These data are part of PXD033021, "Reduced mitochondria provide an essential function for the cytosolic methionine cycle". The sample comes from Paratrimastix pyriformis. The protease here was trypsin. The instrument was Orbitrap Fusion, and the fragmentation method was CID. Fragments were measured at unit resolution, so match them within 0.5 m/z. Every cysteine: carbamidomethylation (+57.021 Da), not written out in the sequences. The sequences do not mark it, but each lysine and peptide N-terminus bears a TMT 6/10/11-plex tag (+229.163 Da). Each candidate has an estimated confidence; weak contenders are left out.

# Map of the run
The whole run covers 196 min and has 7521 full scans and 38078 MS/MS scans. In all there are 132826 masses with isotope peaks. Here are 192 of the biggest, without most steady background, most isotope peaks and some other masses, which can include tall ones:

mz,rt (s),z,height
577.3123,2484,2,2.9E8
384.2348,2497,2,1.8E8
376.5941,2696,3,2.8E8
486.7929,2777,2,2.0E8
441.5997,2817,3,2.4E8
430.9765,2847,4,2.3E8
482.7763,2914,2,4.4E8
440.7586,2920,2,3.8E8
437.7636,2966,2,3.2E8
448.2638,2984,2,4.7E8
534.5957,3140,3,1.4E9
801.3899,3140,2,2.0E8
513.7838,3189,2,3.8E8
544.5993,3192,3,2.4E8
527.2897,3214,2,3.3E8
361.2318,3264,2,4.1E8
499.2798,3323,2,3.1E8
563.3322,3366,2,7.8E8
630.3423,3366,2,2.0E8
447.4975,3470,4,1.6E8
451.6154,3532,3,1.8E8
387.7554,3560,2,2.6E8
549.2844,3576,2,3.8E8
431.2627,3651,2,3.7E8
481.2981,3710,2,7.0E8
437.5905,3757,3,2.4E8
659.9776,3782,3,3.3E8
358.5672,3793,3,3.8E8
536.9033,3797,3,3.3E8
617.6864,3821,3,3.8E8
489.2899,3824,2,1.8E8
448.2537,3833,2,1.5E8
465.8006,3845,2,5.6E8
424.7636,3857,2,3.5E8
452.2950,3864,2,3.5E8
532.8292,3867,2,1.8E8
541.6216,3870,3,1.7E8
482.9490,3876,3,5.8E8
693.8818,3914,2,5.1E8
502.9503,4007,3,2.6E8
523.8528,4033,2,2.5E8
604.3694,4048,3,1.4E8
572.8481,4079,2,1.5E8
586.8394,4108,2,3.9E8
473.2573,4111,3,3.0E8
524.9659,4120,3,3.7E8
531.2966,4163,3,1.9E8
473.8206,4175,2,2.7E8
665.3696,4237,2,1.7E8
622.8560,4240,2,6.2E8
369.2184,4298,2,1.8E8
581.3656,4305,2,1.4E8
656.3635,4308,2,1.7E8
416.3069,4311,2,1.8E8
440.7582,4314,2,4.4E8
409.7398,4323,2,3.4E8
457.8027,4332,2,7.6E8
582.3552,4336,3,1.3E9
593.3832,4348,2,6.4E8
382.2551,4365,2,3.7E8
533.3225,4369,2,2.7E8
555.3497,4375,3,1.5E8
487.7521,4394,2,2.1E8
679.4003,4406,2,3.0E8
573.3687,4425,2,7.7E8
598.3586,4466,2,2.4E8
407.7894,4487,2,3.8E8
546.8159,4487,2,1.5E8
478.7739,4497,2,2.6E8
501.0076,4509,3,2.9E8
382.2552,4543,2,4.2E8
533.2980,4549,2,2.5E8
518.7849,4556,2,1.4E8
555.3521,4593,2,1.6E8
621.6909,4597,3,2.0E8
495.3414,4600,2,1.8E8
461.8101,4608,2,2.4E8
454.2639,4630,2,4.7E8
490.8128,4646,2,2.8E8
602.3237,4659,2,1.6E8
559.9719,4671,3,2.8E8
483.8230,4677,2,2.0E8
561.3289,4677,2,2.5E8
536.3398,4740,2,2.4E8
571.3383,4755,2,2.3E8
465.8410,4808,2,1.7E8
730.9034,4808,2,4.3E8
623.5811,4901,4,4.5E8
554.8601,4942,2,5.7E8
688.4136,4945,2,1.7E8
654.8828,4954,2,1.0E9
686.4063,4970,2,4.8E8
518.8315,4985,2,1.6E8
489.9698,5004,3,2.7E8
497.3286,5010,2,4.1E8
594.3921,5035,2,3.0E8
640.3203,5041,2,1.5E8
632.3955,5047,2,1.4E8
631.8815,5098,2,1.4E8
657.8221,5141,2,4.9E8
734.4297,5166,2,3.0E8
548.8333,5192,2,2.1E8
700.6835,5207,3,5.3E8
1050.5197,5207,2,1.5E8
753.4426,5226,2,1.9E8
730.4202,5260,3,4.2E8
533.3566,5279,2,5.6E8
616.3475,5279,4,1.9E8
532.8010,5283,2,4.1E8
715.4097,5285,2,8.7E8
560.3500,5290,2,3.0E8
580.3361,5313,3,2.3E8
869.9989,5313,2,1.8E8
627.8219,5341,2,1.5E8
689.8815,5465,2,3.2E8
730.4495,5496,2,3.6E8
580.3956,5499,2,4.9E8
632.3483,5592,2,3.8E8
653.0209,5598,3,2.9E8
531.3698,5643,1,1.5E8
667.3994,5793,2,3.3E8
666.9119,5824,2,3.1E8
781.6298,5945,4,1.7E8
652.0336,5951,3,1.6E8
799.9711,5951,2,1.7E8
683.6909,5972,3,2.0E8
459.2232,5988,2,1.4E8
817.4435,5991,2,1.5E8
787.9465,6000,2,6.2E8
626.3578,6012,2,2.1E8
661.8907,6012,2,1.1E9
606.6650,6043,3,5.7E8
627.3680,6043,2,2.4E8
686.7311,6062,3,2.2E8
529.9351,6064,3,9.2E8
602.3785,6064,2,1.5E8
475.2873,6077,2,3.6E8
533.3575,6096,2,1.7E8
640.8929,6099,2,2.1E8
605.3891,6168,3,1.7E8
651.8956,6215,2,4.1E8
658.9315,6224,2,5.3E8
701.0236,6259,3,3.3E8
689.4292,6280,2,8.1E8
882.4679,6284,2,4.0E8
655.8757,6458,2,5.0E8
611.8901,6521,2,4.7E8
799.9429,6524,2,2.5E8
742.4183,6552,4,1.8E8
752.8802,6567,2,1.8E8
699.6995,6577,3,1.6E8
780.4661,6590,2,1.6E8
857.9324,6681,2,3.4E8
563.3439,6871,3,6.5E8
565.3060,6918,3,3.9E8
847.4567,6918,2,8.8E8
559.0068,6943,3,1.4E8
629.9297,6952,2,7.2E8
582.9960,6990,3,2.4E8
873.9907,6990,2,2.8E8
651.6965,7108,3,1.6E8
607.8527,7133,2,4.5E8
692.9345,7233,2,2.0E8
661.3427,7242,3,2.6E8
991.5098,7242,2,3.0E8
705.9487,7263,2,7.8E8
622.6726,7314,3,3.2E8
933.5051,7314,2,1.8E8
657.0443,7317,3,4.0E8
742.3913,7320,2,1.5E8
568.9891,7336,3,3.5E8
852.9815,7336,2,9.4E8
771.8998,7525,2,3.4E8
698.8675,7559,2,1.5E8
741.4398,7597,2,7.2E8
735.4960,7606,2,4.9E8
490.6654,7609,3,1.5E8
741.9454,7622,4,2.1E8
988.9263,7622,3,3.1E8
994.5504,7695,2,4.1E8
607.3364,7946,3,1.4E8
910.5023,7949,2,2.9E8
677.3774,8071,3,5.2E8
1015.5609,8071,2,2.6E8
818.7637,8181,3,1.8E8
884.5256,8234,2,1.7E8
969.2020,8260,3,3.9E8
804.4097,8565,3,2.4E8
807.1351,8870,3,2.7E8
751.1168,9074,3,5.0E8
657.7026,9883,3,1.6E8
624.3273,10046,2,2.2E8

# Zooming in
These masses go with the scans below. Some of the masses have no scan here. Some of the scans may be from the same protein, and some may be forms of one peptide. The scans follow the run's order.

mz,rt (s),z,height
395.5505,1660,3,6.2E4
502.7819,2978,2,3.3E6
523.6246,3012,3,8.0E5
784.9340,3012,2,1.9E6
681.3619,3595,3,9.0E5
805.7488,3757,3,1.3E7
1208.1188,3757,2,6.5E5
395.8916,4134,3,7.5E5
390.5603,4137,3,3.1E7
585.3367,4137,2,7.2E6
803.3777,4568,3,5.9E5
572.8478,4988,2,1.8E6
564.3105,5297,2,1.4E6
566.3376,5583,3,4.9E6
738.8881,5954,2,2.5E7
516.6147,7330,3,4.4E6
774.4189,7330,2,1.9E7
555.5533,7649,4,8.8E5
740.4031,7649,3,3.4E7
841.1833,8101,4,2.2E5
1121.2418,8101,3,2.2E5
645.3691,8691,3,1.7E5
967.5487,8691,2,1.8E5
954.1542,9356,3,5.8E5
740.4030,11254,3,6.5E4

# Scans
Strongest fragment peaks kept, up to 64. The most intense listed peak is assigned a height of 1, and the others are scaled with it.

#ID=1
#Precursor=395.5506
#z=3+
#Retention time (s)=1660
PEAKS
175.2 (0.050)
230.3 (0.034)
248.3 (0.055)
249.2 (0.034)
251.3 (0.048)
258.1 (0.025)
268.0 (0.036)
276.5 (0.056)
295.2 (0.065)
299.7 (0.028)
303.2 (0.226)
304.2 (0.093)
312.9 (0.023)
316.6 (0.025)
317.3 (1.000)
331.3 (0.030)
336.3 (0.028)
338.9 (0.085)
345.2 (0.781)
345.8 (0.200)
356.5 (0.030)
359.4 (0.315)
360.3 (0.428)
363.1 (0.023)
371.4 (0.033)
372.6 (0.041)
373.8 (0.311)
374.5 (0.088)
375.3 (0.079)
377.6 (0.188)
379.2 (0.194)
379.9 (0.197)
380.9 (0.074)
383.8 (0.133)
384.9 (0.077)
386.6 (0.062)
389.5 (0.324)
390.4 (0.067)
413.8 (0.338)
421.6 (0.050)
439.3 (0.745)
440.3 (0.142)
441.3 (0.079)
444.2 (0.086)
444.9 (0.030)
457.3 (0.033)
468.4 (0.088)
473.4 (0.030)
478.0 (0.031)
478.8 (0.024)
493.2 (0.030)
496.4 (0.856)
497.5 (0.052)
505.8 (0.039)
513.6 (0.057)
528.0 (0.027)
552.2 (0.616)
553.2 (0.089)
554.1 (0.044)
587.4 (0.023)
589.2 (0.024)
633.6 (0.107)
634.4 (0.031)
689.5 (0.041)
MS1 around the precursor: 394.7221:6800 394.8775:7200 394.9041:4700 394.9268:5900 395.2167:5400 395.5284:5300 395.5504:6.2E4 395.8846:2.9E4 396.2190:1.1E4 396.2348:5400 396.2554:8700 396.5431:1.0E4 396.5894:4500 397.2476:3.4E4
Annotation: 317.3 -> b3 2+, 496.4 -> b2, 345.2 -> y5 2+, 439.3 -> y3, 552.2 -> y4, 413.8 -> y6 2+, 389.5 -> prec-H2O 3+, 359.4 -> b1, 373.8 -> b4 2+, 440.3 -> y3 isotope, 633.6 -> b3, 553.2 -> y4 isotope, 468.4 -> a2, 497.5 -> b2 isotope, 175.2 -> y1, 689.5 -> y5, 634.4 -> b3 isotope, 331.3 -> a1
Leading candidate: EHHLYTR
P(correct): 99%
Source protein: phosphoglycerate mutase (2,3-diphosphoglycerate-independent) (iPGM, A0SNX3)

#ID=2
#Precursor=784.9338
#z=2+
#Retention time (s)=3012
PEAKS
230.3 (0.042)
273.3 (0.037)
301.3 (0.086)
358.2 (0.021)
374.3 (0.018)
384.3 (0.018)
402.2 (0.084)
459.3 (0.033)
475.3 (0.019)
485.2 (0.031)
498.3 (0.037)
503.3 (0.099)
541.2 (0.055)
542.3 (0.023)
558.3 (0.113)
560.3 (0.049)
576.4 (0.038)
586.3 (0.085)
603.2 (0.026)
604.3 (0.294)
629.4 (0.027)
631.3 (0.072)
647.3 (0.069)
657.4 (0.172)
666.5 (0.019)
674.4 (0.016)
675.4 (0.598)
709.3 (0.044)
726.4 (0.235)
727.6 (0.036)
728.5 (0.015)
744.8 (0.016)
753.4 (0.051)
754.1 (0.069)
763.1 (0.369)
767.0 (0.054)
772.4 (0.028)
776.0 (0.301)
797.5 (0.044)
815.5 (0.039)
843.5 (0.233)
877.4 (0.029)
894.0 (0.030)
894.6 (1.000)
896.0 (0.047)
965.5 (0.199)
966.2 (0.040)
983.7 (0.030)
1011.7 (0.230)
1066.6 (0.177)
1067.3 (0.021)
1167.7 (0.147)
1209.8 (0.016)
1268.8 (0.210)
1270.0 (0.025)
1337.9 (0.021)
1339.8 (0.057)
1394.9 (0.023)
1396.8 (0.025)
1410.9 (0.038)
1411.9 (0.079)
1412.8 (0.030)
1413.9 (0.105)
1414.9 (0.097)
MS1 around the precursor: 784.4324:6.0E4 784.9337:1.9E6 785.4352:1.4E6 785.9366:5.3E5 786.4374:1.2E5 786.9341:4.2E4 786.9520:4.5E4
Annotation: 894.6 -> y9, 675.4 -> b5, 776.0 -> prec-H2O 2+, 604.3 -> b4, 726.4 -> y7, 843.5 -> b7, 1011.7 -> b9, 1268.8 -> y13, 965.5 -> y10, 1066.6 -> y11, 657.4 -> b5-H2O, 1167.7 -> y12, 558.3 -> y5, 503.3 -> b3, 301.3 -> b1, 586.3 -> b4-H2O, 402.2 -> b2, 647.3 -> a5, 541.2 -> y5-NH3, 797.5 -> y8, 815.5 -> a7, 576.4 -> a4, 273.3 -> a1, 983.7 -> a9, 877.4 -> y9-NH3, 772.4 -> b6, 629.4 -> y6, 1270.0 -> y13 isotope, 542.3 -> y5-NH3 isotope, 1394.9 -> b13, 475.3 -> a3, 384.3 -> b2-H2O, 374.3 -> a2
Leading candidate: ATTTAPAPAPTQGR
P(correct): 99%
Source protein: Uncharacterized protein (PAPYR_11318, A0ABQ8U5T1)

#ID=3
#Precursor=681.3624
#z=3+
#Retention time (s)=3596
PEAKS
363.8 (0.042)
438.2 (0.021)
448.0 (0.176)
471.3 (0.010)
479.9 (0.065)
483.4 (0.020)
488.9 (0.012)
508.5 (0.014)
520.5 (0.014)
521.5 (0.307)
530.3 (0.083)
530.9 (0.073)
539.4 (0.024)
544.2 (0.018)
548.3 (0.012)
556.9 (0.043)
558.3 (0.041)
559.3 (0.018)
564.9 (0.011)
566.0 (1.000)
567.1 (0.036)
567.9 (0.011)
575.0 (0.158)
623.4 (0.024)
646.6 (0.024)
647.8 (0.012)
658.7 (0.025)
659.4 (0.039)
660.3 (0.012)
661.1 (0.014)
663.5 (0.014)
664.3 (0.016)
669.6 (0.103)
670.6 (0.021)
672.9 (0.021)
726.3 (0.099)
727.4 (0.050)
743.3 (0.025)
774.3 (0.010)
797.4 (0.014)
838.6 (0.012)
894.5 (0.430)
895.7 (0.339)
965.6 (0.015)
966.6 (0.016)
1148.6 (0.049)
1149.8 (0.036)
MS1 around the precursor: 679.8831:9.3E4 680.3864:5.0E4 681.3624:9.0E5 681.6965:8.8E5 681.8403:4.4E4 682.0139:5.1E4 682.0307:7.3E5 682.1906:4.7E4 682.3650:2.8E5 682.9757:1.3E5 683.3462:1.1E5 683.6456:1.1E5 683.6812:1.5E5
Compared with scan 2, the neutral mass is about 473.21 Da heavier. Shared peaks include scan 2's y5, y7 and y9. Shifted by that mass: that scan's b5 to 1148.6 (b10 here).
Annotation: 566.0 -> b10-H2O 2+, 894.5 -> y9, 448.0 -> y9 2+, 575.0 -> b10 2+, 726.3 -> y7, 530.3 -> b9-H2O 2+, 727.4 -> y7 isotope, 1148.6 -> b10, 363.8 -> y7 2+, 558.3 -> y5, 1149.8 -> b10 isotope, 658.7 -> b12 2+, 539.4 -> b9 2+, 623.4 -> b11 2+, 559.3 -> y5 isotope
Leading candidate: EATATATTTAPAPAPTQGR
P(correct): 90%
Source protein: Uncharacterized protein (PAPYR_11318, A0ABQ8U5T1)

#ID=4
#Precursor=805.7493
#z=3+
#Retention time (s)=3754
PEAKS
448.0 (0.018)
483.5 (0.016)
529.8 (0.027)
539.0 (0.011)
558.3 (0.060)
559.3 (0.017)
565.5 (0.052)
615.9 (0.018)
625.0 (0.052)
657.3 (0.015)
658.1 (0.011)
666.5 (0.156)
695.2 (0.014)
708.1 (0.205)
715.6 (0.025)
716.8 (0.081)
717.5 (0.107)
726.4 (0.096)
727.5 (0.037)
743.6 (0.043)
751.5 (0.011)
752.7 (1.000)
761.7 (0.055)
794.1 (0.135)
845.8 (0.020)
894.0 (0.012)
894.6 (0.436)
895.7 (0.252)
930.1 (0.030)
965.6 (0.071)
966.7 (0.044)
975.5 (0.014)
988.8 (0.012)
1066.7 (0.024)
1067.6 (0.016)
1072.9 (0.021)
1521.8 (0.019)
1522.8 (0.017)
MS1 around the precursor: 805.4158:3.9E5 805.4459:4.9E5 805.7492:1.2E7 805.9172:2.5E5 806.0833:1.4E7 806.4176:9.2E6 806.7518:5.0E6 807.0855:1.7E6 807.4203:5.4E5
Against scan 3, this peptide measures about 373.16 Da heavier. Recurring here: scan 3's y5, y7 and y9. Shifted by that mass, divided by the ion's charge: scan 3's b10 to 1521.8 (b14 here), b10 2+ to 761.7 (b14 2+ here).
Annotation: 752.7 -> b14-H2O 2+, 894.6 -> y9, 895.7 -> y9 isotope, 666.5 -> b12-H2O 2+, 726.4 -> y7, 716.8 -> b13-H2O 2+, 965.6 -> y10, 558.3 -> y5, 761.7 -> b14 2+, 625.0 -> b11 2+, 966.7 -> y10 isotope, 727.5 -> y7 isotope, 1066.7 -> y11, 1521.8 -> b14, 1522.8 -> b14 isotope, 559.3 -> y5 isotope, 1067.6 -> y11 isotope
Leading candidate: TASNEATATATTTAPAPAPTQGR
P(correct): 90%
Source protein: Uncharacterized protein (PAPYR_11318, A0ABQ8U5T1)

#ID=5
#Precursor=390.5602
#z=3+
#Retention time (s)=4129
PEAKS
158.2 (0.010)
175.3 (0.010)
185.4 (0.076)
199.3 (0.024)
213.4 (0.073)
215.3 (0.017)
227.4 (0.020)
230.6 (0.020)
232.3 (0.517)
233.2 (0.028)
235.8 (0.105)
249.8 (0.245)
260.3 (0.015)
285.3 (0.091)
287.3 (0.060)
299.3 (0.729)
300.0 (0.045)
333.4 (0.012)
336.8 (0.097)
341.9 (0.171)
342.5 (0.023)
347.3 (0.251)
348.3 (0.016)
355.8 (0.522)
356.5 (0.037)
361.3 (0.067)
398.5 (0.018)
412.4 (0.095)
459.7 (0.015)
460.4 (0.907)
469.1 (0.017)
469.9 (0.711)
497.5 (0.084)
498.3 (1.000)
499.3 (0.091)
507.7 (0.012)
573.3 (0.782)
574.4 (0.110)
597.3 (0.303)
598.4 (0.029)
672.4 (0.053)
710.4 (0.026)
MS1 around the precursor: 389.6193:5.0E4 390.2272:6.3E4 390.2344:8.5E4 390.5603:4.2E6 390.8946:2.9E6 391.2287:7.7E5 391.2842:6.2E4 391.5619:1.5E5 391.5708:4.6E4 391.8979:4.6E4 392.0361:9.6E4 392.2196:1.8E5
Annotation: 498.3 -> b2 or b7 2+, 460.4 -> y4, 573.3 -> y5, 299.3 -> b3 2+, 469.9 -> b6 2+, 355.8 -> b4 2+, 232.3 -> y2, 597.3 -> b3, 347.3 -> y3, 249.8 -> b2 2+, 574.4 -> y5 isotope, 336.8 -> y6 2+, 412.4 -> b5 2+, 361.3 -> b1, 287.3 -> y5 2+, 672.4 -> y6, 598.4 -> b3 isotope, 710.4 -> b4, 230.6 -> y4 2+
Leading candidate: MHVLLDGR
P(correct): 99%
Source protein: phosphoglycerate mutase (2,3-diphosphoglycerate-independent) (iPGM, A0SNX3)

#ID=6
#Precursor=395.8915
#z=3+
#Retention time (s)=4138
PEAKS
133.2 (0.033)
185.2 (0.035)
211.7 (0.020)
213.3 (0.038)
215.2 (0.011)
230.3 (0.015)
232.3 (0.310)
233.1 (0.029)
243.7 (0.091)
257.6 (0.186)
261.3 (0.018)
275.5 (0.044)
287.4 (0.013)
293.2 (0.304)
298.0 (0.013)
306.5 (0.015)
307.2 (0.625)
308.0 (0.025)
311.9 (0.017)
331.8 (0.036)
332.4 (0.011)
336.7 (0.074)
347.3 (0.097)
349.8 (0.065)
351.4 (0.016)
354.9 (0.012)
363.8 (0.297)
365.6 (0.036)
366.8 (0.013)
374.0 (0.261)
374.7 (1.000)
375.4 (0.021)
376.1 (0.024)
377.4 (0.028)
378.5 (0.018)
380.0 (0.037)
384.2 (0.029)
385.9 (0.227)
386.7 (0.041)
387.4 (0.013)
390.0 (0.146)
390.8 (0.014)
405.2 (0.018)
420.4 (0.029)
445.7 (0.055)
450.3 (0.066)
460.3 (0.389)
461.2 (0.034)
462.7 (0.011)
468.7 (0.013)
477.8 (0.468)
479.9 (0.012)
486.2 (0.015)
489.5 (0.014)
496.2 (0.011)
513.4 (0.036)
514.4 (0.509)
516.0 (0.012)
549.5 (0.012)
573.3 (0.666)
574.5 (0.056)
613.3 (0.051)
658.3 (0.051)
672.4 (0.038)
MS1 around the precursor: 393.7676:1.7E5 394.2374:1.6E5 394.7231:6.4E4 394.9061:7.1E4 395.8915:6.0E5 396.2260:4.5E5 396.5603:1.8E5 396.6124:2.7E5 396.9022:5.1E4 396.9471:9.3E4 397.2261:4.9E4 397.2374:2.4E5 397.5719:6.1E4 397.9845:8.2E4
Against scan 5, the neutral mass is about 15.99 Da heavier. Shared peaks include scan 5's y2, y3, y4, y5, y6 and y6 2+. Shifted by that mass, divided by the ion's charge: scan 5's b1 to 377.4, b2 2+ to 257.6, b3 to 613.3, b3 2+ to 307.2, b4 2+ to 363.8.
Annotation: 573.3 -> y5, 307.2 -> b3 2+, 514.4 -> b2, 477.8 -> b6 2+, 460.3 -> y4, 232.3 -> y2, 363.8 -> b4 2+, 257.6 -> b2 2+, 390.0 -> prec-H2O 3+, 347.3 -> y3, 336.7 -> y6 2+, 613.3 -> b3, 672.4 -> y6, 461.2 -> y4 isotope, 420.4 -> b5 2+, 377.4 -> b1
Leading candidate: M[Oxidation]HVLLDGR
P(correct): 99%
Source protein: phosphoglycerate mutase (2,3-diphosphoglycerate-independent) (iPGM, A0SNX3)

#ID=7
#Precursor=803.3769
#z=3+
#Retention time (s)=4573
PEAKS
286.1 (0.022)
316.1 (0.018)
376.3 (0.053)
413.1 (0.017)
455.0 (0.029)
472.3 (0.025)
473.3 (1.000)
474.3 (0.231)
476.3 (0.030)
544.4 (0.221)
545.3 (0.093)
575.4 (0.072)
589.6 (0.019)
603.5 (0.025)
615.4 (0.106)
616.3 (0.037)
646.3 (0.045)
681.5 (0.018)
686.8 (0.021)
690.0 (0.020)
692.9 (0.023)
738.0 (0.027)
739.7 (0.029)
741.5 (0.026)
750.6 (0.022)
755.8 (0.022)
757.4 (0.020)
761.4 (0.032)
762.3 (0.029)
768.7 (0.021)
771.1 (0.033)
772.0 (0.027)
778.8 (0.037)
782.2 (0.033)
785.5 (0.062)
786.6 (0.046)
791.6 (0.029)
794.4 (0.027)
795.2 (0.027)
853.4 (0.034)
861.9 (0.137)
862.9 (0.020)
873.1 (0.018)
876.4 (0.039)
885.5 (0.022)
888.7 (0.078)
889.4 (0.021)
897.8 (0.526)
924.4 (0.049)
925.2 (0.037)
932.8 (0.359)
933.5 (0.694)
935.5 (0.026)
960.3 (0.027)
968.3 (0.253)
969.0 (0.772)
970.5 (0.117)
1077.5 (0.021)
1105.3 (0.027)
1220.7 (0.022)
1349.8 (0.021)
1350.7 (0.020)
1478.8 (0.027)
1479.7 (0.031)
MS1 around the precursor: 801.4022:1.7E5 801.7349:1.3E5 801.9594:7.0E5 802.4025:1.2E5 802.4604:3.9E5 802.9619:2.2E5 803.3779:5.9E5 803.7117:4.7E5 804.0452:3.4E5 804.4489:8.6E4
Annotation: 473.3 -> y2, 897.8 -> b14 2+, 932.8 -> b15 2+, 968.3 -> b16 2+, 474.3 -> y2 isotope, 544.4 -> y3, 861.9 -> b13 2+, 615.4 -> y4, 545.3 -> y3 isotope, 575.4 -> b3, 376.3 -> y1, 646.3 -> b4, 876.4 -> b6, 616.3 -> y4 isotope, 761.4 -> b5, 476.3 -> b2, 1478.8 -> b11, 1077.5 -> a8
Leading candidate: M[Oxidation]VVADDDNDEEDEAAAPK
P(correct): 99%
Source protein: Uncharacterized protein (PAPYR_11318, A0ABQ8U5T1)

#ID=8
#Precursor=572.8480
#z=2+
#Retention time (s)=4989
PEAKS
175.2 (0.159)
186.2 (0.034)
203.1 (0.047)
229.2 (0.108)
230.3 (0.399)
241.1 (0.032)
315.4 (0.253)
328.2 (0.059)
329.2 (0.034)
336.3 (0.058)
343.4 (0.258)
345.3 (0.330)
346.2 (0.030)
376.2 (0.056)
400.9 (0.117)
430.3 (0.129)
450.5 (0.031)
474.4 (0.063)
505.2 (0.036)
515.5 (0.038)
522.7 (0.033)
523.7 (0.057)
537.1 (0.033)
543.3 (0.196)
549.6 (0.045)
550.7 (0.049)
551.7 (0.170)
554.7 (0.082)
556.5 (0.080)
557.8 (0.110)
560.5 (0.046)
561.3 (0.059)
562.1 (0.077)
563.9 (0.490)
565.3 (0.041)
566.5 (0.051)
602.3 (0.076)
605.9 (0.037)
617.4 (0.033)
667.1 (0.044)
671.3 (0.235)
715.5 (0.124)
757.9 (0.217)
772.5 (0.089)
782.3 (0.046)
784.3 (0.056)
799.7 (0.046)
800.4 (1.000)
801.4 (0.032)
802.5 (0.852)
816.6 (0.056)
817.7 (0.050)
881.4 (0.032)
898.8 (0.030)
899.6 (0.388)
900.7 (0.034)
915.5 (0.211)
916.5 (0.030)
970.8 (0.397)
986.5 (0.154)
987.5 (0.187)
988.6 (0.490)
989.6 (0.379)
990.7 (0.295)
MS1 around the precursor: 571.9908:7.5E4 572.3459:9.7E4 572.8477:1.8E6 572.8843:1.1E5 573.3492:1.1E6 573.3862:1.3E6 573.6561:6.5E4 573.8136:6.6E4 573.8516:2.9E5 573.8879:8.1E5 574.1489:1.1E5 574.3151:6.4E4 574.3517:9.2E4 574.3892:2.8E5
Annotation: 800.4 -> b5, 802.5 -> y7, 563.9 -> prec-H2O 2+, 970.8 -> b7, 899.6 -> b6, 345.3 -> y3, 343.4 -> b1, 315.4 -> a1, 543.3 -> b3, 175.2 -> y1, 430.3 -> b2, 715.5 -> y6, 772.5 -> a5, 474.4 -> y4, 328.2 -> y3-NH3, 515.5 -> a3, 900.7 -> b6 isotope, 801.4 -> b5 isotope
Leading candidate: ISLQEVAR
P(correct): 99%
Source protein: Serine/threonine protein kinase (PAPYR_3676, A0ABQ8UU69)

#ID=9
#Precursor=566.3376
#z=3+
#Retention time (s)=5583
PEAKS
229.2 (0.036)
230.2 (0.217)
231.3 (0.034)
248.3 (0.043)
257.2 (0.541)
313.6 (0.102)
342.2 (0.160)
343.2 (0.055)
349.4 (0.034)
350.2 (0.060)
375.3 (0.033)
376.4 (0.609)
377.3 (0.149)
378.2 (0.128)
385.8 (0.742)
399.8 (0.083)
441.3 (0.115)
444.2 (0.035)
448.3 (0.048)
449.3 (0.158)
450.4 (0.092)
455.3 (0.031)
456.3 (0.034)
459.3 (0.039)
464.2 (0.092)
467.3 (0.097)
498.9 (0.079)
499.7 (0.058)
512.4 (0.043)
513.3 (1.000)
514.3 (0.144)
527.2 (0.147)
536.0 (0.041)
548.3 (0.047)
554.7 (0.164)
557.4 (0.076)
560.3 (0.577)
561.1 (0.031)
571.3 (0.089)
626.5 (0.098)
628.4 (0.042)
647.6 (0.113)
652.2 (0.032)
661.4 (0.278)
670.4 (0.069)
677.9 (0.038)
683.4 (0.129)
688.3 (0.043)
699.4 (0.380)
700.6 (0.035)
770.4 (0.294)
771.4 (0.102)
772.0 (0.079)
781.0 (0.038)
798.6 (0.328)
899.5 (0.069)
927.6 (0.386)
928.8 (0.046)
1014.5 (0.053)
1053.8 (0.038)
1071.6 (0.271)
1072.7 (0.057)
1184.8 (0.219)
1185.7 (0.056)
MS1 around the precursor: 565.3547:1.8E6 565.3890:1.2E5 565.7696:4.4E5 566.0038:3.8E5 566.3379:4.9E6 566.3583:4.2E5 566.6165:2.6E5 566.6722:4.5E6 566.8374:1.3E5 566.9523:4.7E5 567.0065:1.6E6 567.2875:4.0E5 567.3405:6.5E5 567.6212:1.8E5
Annotation: 513.3 -> y2, 385.8 -> y5 2+, 376.4 -> y1, 560.3 -> prec-H2O 3+, 257.2 -> y2 2+, 927.6 -> b7, 699.4 -> b5, 798.6 -> b6, 770.4 -> y5, 661.4 -> b11 2+, 1071.6 -> b9, 1184.8 -> b10, 377.3 -> y1 isotope, 514.3 -> y2 isotope, 683.4 -> y4, 441.3 -> y6-H2O 2+, 771.4 -> y5 isotope, 313.6 -> y3 2+, 626.5 -> y3, 464.2 -> b7 2+, 571.3 -> b3, 399.8 -> b6 2+, 498.9 -> b8-H2O 2+, 899.5 -> y6, 1072.7 -> b9 isotope, 1185.7 -> b10 isotope, 1014.5 -> b8, 628.4 -> b4, 677.9 -> y11 2+, 700.6 -> b5 isotope, 456.3 -> b2
Leading candidate: LLDGAVESGIHK
P(correct): 99%
Source protein: phosphoglycerate mutase (2,3-diphosphoglycerate-independent) (iPGM, A0SNX3)

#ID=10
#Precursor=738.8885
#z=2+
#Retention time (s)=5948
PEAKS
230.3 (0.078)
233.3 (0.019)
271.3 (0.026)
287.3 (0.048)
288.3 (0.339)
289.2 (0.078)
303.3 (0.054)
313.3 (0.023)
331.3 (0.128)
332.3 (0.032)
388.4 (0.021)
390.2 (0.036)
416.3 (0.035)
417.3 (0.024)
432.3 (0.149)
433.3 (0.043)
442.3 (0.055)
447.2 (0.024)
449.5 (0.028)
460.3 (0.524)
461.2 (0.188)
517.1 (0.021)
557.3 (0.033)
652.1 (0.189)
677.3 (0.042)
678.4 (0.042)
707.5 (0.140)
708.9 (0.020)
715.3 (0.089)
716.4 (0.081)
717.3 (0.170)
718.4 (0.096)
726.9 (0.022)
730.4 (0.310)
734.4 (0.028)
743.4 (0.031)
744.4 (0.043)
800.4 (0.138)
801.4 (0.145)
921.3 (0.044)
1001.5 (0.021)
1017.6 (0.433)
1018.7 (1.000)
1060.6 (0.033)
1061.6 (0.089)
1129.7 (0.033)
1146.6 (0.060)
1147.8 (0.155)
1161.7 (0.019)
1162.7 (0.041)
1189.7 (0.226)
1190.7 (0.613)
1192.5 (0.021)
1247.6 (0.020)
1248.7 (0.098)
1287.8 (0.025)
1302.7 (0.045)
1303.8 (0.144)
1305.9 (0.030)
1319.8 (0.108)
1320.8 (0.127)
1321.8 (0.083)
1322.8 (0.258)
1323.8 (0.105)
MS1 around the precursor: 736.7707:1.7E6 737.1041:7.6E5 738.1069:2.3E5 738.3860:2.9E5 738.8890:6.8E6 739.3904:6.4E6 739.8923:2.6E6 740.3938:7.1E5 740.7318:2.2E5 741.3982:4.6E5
Annotation: 460.3 -> b2, 1017.6 -> y8, 288.3 -> y2, 730.4 -> prec-H2O 2+, 1189.7 -> b8, 461.2 -> b2 isotope, 717.3 -> y6-NH3, 432.3 -> a2, 800.4 -> b5, 331.3 -> b1, 718.4 -> y6-NH3 isotope, 1146.6 -> y9, 442.3 -> b2-H2O, 303.3 -> a1, 1302.7 -> b9, 677.3 -> y5, 1060.6 -> b7, 557.3 -> b3, 1129.7 -> y9-NH3, 743.4 -> b4, 734.4 -> y6, 417.3 -> y3, 1161.7 -> a8
Leading candidate: TEPWGPYEIR
P(correct): 99%
Source protein: Uncharacterized protein (PAPYR_11318, A0ABQ8U5T1)

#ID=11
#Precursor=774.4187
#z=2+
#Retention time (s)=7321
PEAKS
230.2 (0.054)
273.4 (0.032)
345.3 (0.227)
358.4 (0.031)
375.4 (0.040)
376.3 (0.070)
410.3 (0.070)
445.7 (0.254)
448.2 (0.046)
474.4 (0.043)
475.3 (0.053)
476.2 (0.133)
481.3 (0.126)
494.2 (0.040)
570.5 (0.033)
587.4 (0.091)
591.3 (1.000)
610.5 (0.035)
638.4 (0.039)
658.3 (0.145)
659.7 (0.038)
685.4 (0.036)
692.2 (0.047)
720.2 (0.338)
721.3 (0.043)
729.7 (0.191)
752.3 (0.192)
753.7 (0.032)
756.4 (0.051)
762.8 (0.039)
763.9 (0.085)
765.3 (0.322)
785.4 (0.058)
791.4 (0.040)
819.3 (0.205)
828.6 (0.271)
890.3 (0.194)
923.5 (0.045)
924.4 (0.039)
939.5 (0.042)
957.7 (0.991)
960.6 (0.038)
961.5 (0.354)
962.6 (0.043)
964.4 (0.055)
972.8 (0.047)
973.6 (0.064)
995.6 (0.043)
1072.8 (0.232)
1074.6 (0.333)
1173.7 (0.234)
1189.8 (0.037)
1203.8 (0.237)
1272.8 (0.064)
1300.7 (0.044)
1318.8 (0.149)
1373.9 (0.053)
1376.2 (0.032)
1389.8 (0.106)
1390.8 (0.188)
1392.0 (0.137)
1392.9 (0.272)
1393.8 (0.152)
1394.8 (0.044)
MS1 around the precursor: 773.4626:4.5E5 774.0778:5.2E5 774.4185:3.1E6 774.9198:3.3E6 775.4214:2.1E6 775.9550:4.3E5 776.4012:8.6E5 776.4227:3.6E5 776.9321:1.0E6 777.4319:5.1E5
Annotation: 591.3 -> b3, 957.7 -> y9, 961.5 -> b7, 720.2 -> b4, 1074.6 -> b8, 765.3 -> prec-H2O 2+, 828.6 -> y8, 1203.8 -> y11, 1173.7 -> b9, 1072.8 -> y10, 345.3 -> b1, 819.3 -> b5, 890.3 -> b6, 729.7 -> y7, 658.3 -> y6, 476.2 -> b2, 587.4 -> y5, 1272.8 -> b10, 1373.9 -> b11, 448.2 -> a2, 962.6 -> b7 isotope, 474.4 -> y4, 721.3 -> b4 isotope, 375.4 -> y3, 791.4 -> a5, 570.5 -> y5-NH3
Leading candidate: DMDEVAALVVTR
P(correct): 99%
Source protein: Uncharacterized protein (PAPYR_11318, A0ABQ8U5T1)

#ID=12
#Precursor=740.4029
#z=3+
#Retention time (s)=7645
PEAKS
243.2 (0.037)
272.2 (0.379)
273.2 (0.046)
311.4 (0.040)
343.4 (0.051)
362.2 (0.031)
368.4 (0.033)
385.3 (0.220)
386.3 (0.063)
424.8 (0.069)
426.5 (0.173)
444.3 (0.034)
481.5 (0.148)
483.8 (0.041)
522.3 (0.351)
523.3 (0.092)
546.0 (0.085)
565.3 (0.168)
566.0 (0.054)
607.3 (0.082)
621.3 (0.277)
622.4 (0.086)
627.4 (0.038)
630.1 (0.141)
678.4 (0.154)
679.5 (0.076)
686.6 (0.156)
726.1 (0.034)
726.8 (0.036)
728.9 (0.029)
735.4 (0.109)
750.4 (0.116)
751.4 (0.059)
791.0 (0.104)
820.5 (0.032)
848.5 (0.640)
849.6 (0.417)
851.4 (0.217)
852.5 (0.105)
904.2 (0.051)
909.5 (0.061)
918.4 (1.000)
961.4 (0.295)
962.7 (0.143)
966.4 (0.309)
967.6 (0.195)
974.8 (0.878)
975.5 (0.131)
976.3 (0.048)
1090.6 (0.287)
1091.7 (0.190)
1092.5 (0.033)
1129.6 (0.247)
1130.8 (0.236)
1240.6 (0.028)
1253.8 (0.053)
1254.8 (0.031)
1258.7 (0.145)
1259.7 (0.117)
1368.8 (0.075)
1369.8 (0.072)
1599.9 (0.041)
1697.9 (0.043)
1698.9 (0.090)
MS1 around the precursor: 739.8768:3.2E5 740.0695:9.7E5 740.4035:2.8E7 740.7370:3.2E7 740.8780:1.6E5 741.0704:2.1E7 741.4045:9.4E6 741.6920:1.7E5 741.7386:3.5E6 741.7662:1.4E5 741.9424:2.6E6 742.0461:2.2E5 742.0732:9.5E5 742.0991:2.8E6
Annotation: 918.4 -> b14 2+, 974.8 -> b15 2+, 848.5 -> b6, 272.2 -> y2, 522.3 -> y4, 966.4 -> y8, 961.4 -> b7, 1090.6 -> b8, 621.3 -> y5, 1129.6 -> y9, 385.3 -> y3, 851.4 -> y7, 1091.7 -> b8 isotope, 426.5 -> y7 2+ or b2-H2O, 565.3 -> y9 2+, 686.6 -> y11 2+, 678.4 -> b4, 481.5 -> b7 2+, 1258.7 -> y10, 630.1 -> y10 2+, 1259.7 -> y10 isotope, 750.4 -> y6, 735.4 -> b5 or b11 2+, 852.5 -> y7 isotope, 791.0 -> b12-H2O 2+, 523.3 -> y4 isotope, 622.4 -> y5 isotope, 546.0 -> b8 2+, 607.3 -> b3, 679.5 -> b4 isotope, 1368.8 -> b10, 1369.8 -> b10 isotope, 386.3 -> y3 isotope, 751.4 -> y6 isotope, 1253.8 -> b9, 343.4 -> b1, 1697.9 -> b13, 483.8 -> y8 2+, 311.4 -> y5 2+, 627.4 -> b9 2+, 444.3 -> b2, 820.5 -> a6, 1254.8 -> b9 isotope, 1240.6 -> y10-H2O
Leading candidate: LTYAGLLEYDTEVHIPR
P(correct): 99%
Source protein: phosphoglycerate mutase (2,3-diphosphoglycerate-independent) (iPGM, A0SNX3)

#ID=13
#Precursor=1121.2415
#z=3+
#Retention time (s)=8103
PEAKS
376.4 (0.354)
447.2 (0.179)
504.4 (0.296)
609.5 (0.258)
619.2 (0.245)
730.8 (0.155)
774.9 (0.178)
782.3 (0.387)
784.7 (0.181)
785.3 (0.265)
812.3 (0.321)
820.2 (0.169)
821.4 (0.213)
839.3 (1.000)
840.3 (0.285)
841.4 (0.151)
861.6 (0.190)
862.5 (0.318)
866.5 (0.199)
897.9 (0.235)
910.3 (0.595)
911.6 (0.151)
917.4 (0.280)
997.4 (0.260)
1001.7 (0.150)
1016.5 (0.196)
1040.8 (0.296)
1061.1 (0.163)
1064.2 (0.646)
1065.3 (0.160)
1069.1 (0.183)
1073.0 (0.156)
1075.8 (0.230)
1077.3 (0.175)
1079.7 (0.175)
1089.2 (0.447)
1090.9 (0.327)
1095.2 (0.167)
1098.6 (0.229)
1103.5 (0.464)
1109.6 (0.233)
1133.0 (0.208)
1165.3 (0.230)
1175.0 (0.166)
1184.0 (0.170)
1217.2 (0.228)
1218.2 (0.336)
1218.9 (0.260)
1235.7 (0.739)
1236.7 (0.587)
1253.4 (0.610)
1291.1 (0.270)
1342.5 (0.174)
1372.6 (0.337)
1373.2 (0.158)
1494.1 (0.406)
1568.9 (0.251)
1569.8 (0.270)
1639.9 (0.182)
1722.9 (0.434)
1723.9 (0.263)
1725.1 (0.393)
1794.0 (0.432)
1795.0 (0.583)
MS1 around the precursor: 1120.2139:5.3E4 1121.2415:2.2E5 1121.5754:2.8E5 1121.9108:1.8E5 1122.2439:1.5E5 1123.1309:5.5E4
Annotation: 839.3 -> y6, 1235.7 -> b10, 1064.2 -> y18 2+, 1253.4 -> b22-H2O 2+, 910.3 -> y7, 1236.7 -> b10 isotope, 1795.0 -> b15 isotope, 1722.9 -> b14, 1794.0 -> b15, 1494.1 -> b27 2+, 782.3 -> y5, 376.4 -> y1, 1372.6 -> b24 2+, 504.4 -> y3, 840.3 -> y6 isotope, 917.4 -> b7, 1569.8 -> y13 isotope, 1291.1 -> b23 2+, 1723.9 -> b14 isotope, 997.4 -> y8, 1568.9 -> y13, 619.2 -> y4, 897.9 -> b15 2+, 1098.6 -> y9, 821.4 -> y6-H2O, 1133.0 -> b19 2+, 1639.9 -> y14, 447.2 -> y2, 1342.5 -> y11, 1001.7 -> b17-H2O 2+
Leading candidate: GTTLTTICGTPQYVAPEMLTSAGYDGAK
P(correct): 99%
Source protein: Serine/threonine protein kinase (PAPYR_3676, A0ABQ8UU69)

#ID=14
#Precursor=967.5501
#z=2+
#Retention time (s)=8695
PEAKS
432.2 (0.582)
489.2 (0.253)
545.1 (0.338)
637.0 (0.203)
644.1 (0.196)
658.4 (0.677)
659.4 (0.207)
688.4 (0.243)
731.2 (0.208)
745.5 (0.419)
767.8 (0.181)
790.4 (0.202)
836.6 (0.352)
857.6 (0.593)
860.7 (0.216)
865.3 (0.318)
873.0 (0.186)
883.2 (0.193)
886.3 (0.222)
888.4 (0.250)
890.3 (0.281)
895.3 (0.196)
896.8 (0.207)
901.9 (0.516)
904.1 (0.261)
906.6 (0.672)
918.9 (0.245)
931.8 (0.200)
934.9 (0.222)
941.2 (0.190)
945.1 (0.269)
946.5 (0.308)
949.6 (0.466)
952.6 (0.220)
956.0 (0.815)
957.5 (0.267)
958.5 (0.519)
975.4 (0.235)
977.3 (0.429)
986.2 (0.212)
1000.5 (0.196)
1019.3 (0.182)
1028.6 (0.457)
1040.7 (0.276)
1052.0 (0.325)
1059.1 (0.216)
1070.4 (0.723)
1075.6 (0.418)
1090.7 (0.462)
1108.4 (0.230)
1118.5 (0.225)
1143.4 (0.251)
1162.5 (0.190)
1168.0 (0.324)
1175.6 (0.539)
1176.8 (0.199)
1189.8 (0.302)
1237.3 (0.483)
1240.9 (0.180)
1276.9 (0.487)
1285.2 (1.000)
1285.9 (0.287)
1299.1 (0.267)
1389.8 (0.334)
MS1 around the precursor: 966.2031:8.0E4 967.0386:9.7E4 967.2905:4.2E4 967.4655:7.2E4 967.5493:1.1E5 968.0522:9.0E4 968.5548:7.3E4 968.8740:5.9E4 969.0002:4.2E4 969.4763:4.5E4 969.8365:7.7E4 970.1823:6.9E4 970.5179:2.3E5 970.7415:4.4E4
Annotation: 658.4 -> b4, 906.6 -> b6, 432.2 -> b2, 1175.6 -> y11, 958.5 -> prec-H2O 2+, 1276.9 -> y12, 1090.7 -> b8, 1028.6 -> y10, 977.3 -> b7, 745.5 -> y7, 1389.8 -> y13, 1189.8 -> b9, 957.5 -> y9, 888.4 -> b6-H2O, 688.4 -> y6, 659.4 -> b4 isotope
Leading candidate: SDILTFALVGSNQIAR
P(correct): 99%
Source protein: GTP-eEF1A C-terminal domain-containing protein (PAPYR_13541, A0ABQ8UFR9)

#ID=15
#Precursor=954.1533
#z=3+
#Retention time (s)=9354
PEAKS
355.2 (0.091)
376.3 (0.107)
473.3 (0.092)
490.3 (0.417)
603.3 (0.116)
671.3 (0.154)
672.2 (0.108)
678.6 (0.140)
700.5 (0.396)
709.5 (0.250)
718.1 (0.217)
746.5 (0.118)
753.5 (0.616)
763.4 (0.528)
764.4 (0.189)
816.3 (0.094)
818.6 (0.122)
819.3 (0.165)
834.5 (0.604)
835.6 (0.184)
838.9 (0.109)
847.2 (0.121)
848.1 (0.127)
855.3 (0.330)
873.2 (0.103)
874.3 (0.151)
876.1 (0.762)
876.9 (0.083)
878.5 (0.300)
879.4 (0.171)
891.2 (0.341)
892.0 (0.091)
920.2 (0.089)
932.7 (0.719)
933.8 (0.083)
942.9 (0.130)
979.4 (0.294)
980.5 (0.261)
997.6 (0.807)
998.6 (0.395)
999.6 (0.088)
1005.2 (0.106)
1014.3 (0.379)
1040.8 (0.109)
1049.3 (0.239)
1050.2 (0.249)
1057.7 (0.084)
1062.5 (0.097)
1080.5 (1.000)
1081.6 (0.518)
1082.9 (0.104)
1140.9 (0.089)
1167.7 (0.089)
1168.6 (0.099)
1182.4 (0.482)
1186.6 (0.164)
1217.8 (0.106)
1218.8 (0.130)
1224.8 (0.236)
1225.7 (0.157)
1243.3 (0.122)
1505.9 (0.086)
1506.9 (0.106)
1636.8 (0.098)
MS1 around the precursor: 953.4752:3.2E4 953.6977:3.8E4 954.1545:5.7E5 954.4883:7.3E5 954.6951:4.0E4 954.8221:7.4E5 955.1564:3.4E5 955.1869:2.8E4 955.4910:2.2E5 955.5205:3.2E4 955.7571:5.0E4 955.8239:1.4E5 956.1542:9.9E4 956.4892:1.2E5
Annotation: no assignments
Leading candidate: unassigned

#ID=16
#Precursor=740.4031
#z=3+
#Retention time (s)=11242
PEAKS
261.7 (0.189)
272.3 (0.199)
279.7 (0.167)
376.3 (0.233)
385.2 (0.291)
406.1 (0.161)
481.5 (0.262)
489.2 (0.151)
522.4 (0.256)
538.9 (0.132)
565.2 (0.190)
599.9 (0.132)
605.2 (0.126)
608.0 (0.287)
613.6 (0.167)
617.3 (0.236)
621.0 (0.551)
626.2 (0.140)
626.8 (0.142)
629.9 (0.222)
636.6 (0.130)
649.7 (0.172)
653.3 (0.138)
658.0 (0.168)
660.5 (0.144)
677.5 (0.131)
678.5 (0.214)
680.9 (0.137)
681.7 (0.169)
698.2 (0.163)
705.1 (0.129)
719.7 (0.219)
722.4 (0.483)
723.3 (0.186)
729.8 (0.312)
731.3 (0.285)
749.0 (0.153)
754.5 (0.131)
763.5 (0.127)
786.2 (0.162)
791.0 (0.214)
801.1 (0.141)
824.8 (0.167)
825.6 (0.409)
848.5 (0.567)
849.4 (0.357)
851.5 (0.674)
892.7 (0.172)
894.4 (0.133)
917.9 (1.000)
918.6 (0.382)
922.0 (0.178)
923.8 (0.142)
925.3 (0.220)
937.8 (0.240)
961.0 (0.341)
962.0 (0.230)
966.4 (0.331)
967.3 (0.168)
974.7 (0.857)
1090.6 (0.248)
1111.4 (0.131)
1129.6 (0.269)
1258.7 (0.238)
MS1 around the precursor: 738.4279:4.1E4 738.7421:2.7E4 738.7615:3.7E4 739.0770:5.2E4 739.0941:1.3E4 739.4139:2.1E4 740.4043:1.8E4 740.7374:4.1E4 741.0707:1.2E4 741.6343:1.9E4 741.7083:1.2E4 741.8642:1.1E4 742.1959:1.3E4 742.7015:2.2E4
The same precursor as scan 12, but 60 min later. The peaks in common include that scan's y3, y4, y7, y8, y9, y9 2+, y10 and y10 2+.
Annotation: 917.9 -> b14 2+, 974.7 -> b15 2+, 851.5 -> y7, 848.5 -> b6, 966.4 -> y8, 385.2 -> y3, 1129.6 -> y9, 522.4 -> y4, 1090.6 -> b8, 1258.7 -> y10, 629.9 -> y10 2+, 678.5 -> b4, 791.0 -> b12-H2O 2+, 272.3 -> y2, 565.2 -> y9 2+, 261.7 -> y4 2+, 967.3 -> y8 isotope, 660.5 -> b4-H2O
Leading candidate: LTYAGLLEYDTEVHIPR
P(correct): 99%
Source protein: phosphoglycerate mutase (2,3-diphosphoglycerate-independent) (iPGM, A0SNX3)

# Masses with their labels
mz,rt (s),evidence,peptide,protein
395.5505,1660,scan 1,EHHLYTR,iPGM
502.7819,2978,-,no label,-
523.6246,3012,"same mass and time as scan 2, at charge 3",ATTTAPAPAPTQGR,Uncharacterized protein (A0ABQ8U5T1)
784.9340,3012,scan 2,ATTTAPAPAPTQGR,Uncharacterized protein (A0ABQ8U5T1)
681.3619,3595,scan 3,EATATATTTAPAPAPTQGR,Uncharacterized protein (A0ABQ8U5T1)
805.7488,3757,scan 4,TASNEATATATTTAPAPAPTQGR,Uncharacterized protein (A0ABQ8U5T1)
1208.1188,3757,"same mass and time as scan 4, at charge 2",TASNEATATATTTAPAPAPTQGR,Uncharacterized protein (A0ABQ8U5T1)
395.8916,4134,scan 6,M[Oxidation]HVLLDGR,iPGM
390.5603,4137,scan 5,MHVLLDGR,iPGM
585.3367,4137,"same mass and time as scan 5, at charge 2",MHVLLDGR,iPGM
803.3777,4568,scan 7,M[Oxidation]VVADDDNDEEDEAAAPK,Uncharacterized protein (A0ABQ8U5T1)
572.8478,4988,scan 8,ISLQEVAR,Serine/threonine protein kinase (A0ABQ8UU69)
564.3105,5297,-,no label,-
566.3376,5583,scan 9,LLDGAVESGIHK,iPGM
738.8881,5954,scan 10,TEPWGPYEIR,Uncharacterized protein (A0ABQ8U5T1)
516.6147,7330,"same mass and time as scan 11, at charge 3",DMDEVAALVVTR,Uncharacterized protein (A0ABQ8U5T1)
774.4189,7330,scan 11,DMDEVAALVVTR,Uncharacterized protein (A0ABQ8U5T1)
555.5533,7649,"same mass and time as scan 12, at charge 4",LTYAGLLEYDTEVHIPR,iPGM
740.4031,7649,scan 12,LTYAGLLEYDTEVHIPR,iPGM
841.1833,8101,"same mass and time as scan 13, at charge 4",GTTLTTICGTPQYVAPEMLTSAGYDGAK,Serine/threonine protein kinase (A0ABQ8UU69)
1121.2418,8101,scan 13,GTTLTTICGTPQYVAPEMLTSAGYDGAK,Serine/threonine protein kinase (A0ABQ8UU69)
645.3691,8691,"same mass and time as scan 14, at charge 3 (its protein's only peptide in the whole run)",SDILTFALVGSNQIAR,GTP-eEF1A C-terminal domain-containing protein (A0ABQ8UFR9) (rests on one peptide)
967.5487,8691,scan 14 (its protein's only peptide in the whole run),SDILTFALVGSNQIAR,GTP-eEF1A C-terminal domain-containing protein (A0ABQ8UFR9) (rests on one peptide)
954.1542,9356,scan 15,no label,-
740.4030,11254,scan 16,LTYAGLLEYDTEVHIPR,iPGM

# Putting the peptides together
- Scans 1, 5, 6, 9, 12 and 16: 4 peptides of phosphoglycerate mutase (2,3-diphosphoglycerate-independent) (iPGM, A0SNX3). These scans cover residues 57-63, 152-163, 166-173 and 328-344 of its 567 residues.
- Scans 2, 3, 4, 7, 10 and 11: 6 peptides of Uncharacterized protein (PAPYR_11318, A0ABQ8U5T1). These scans cover residues 31-53, 119-128, 145-156 and 199-216 of its 336 residues.
- Scans 8 and 13: 2 peptides of Serine/threonine protein kinase (PAPYR_3676, A0ABQ8UU69). These scans cover residues 168-195 and 267-274 of its 471 residues.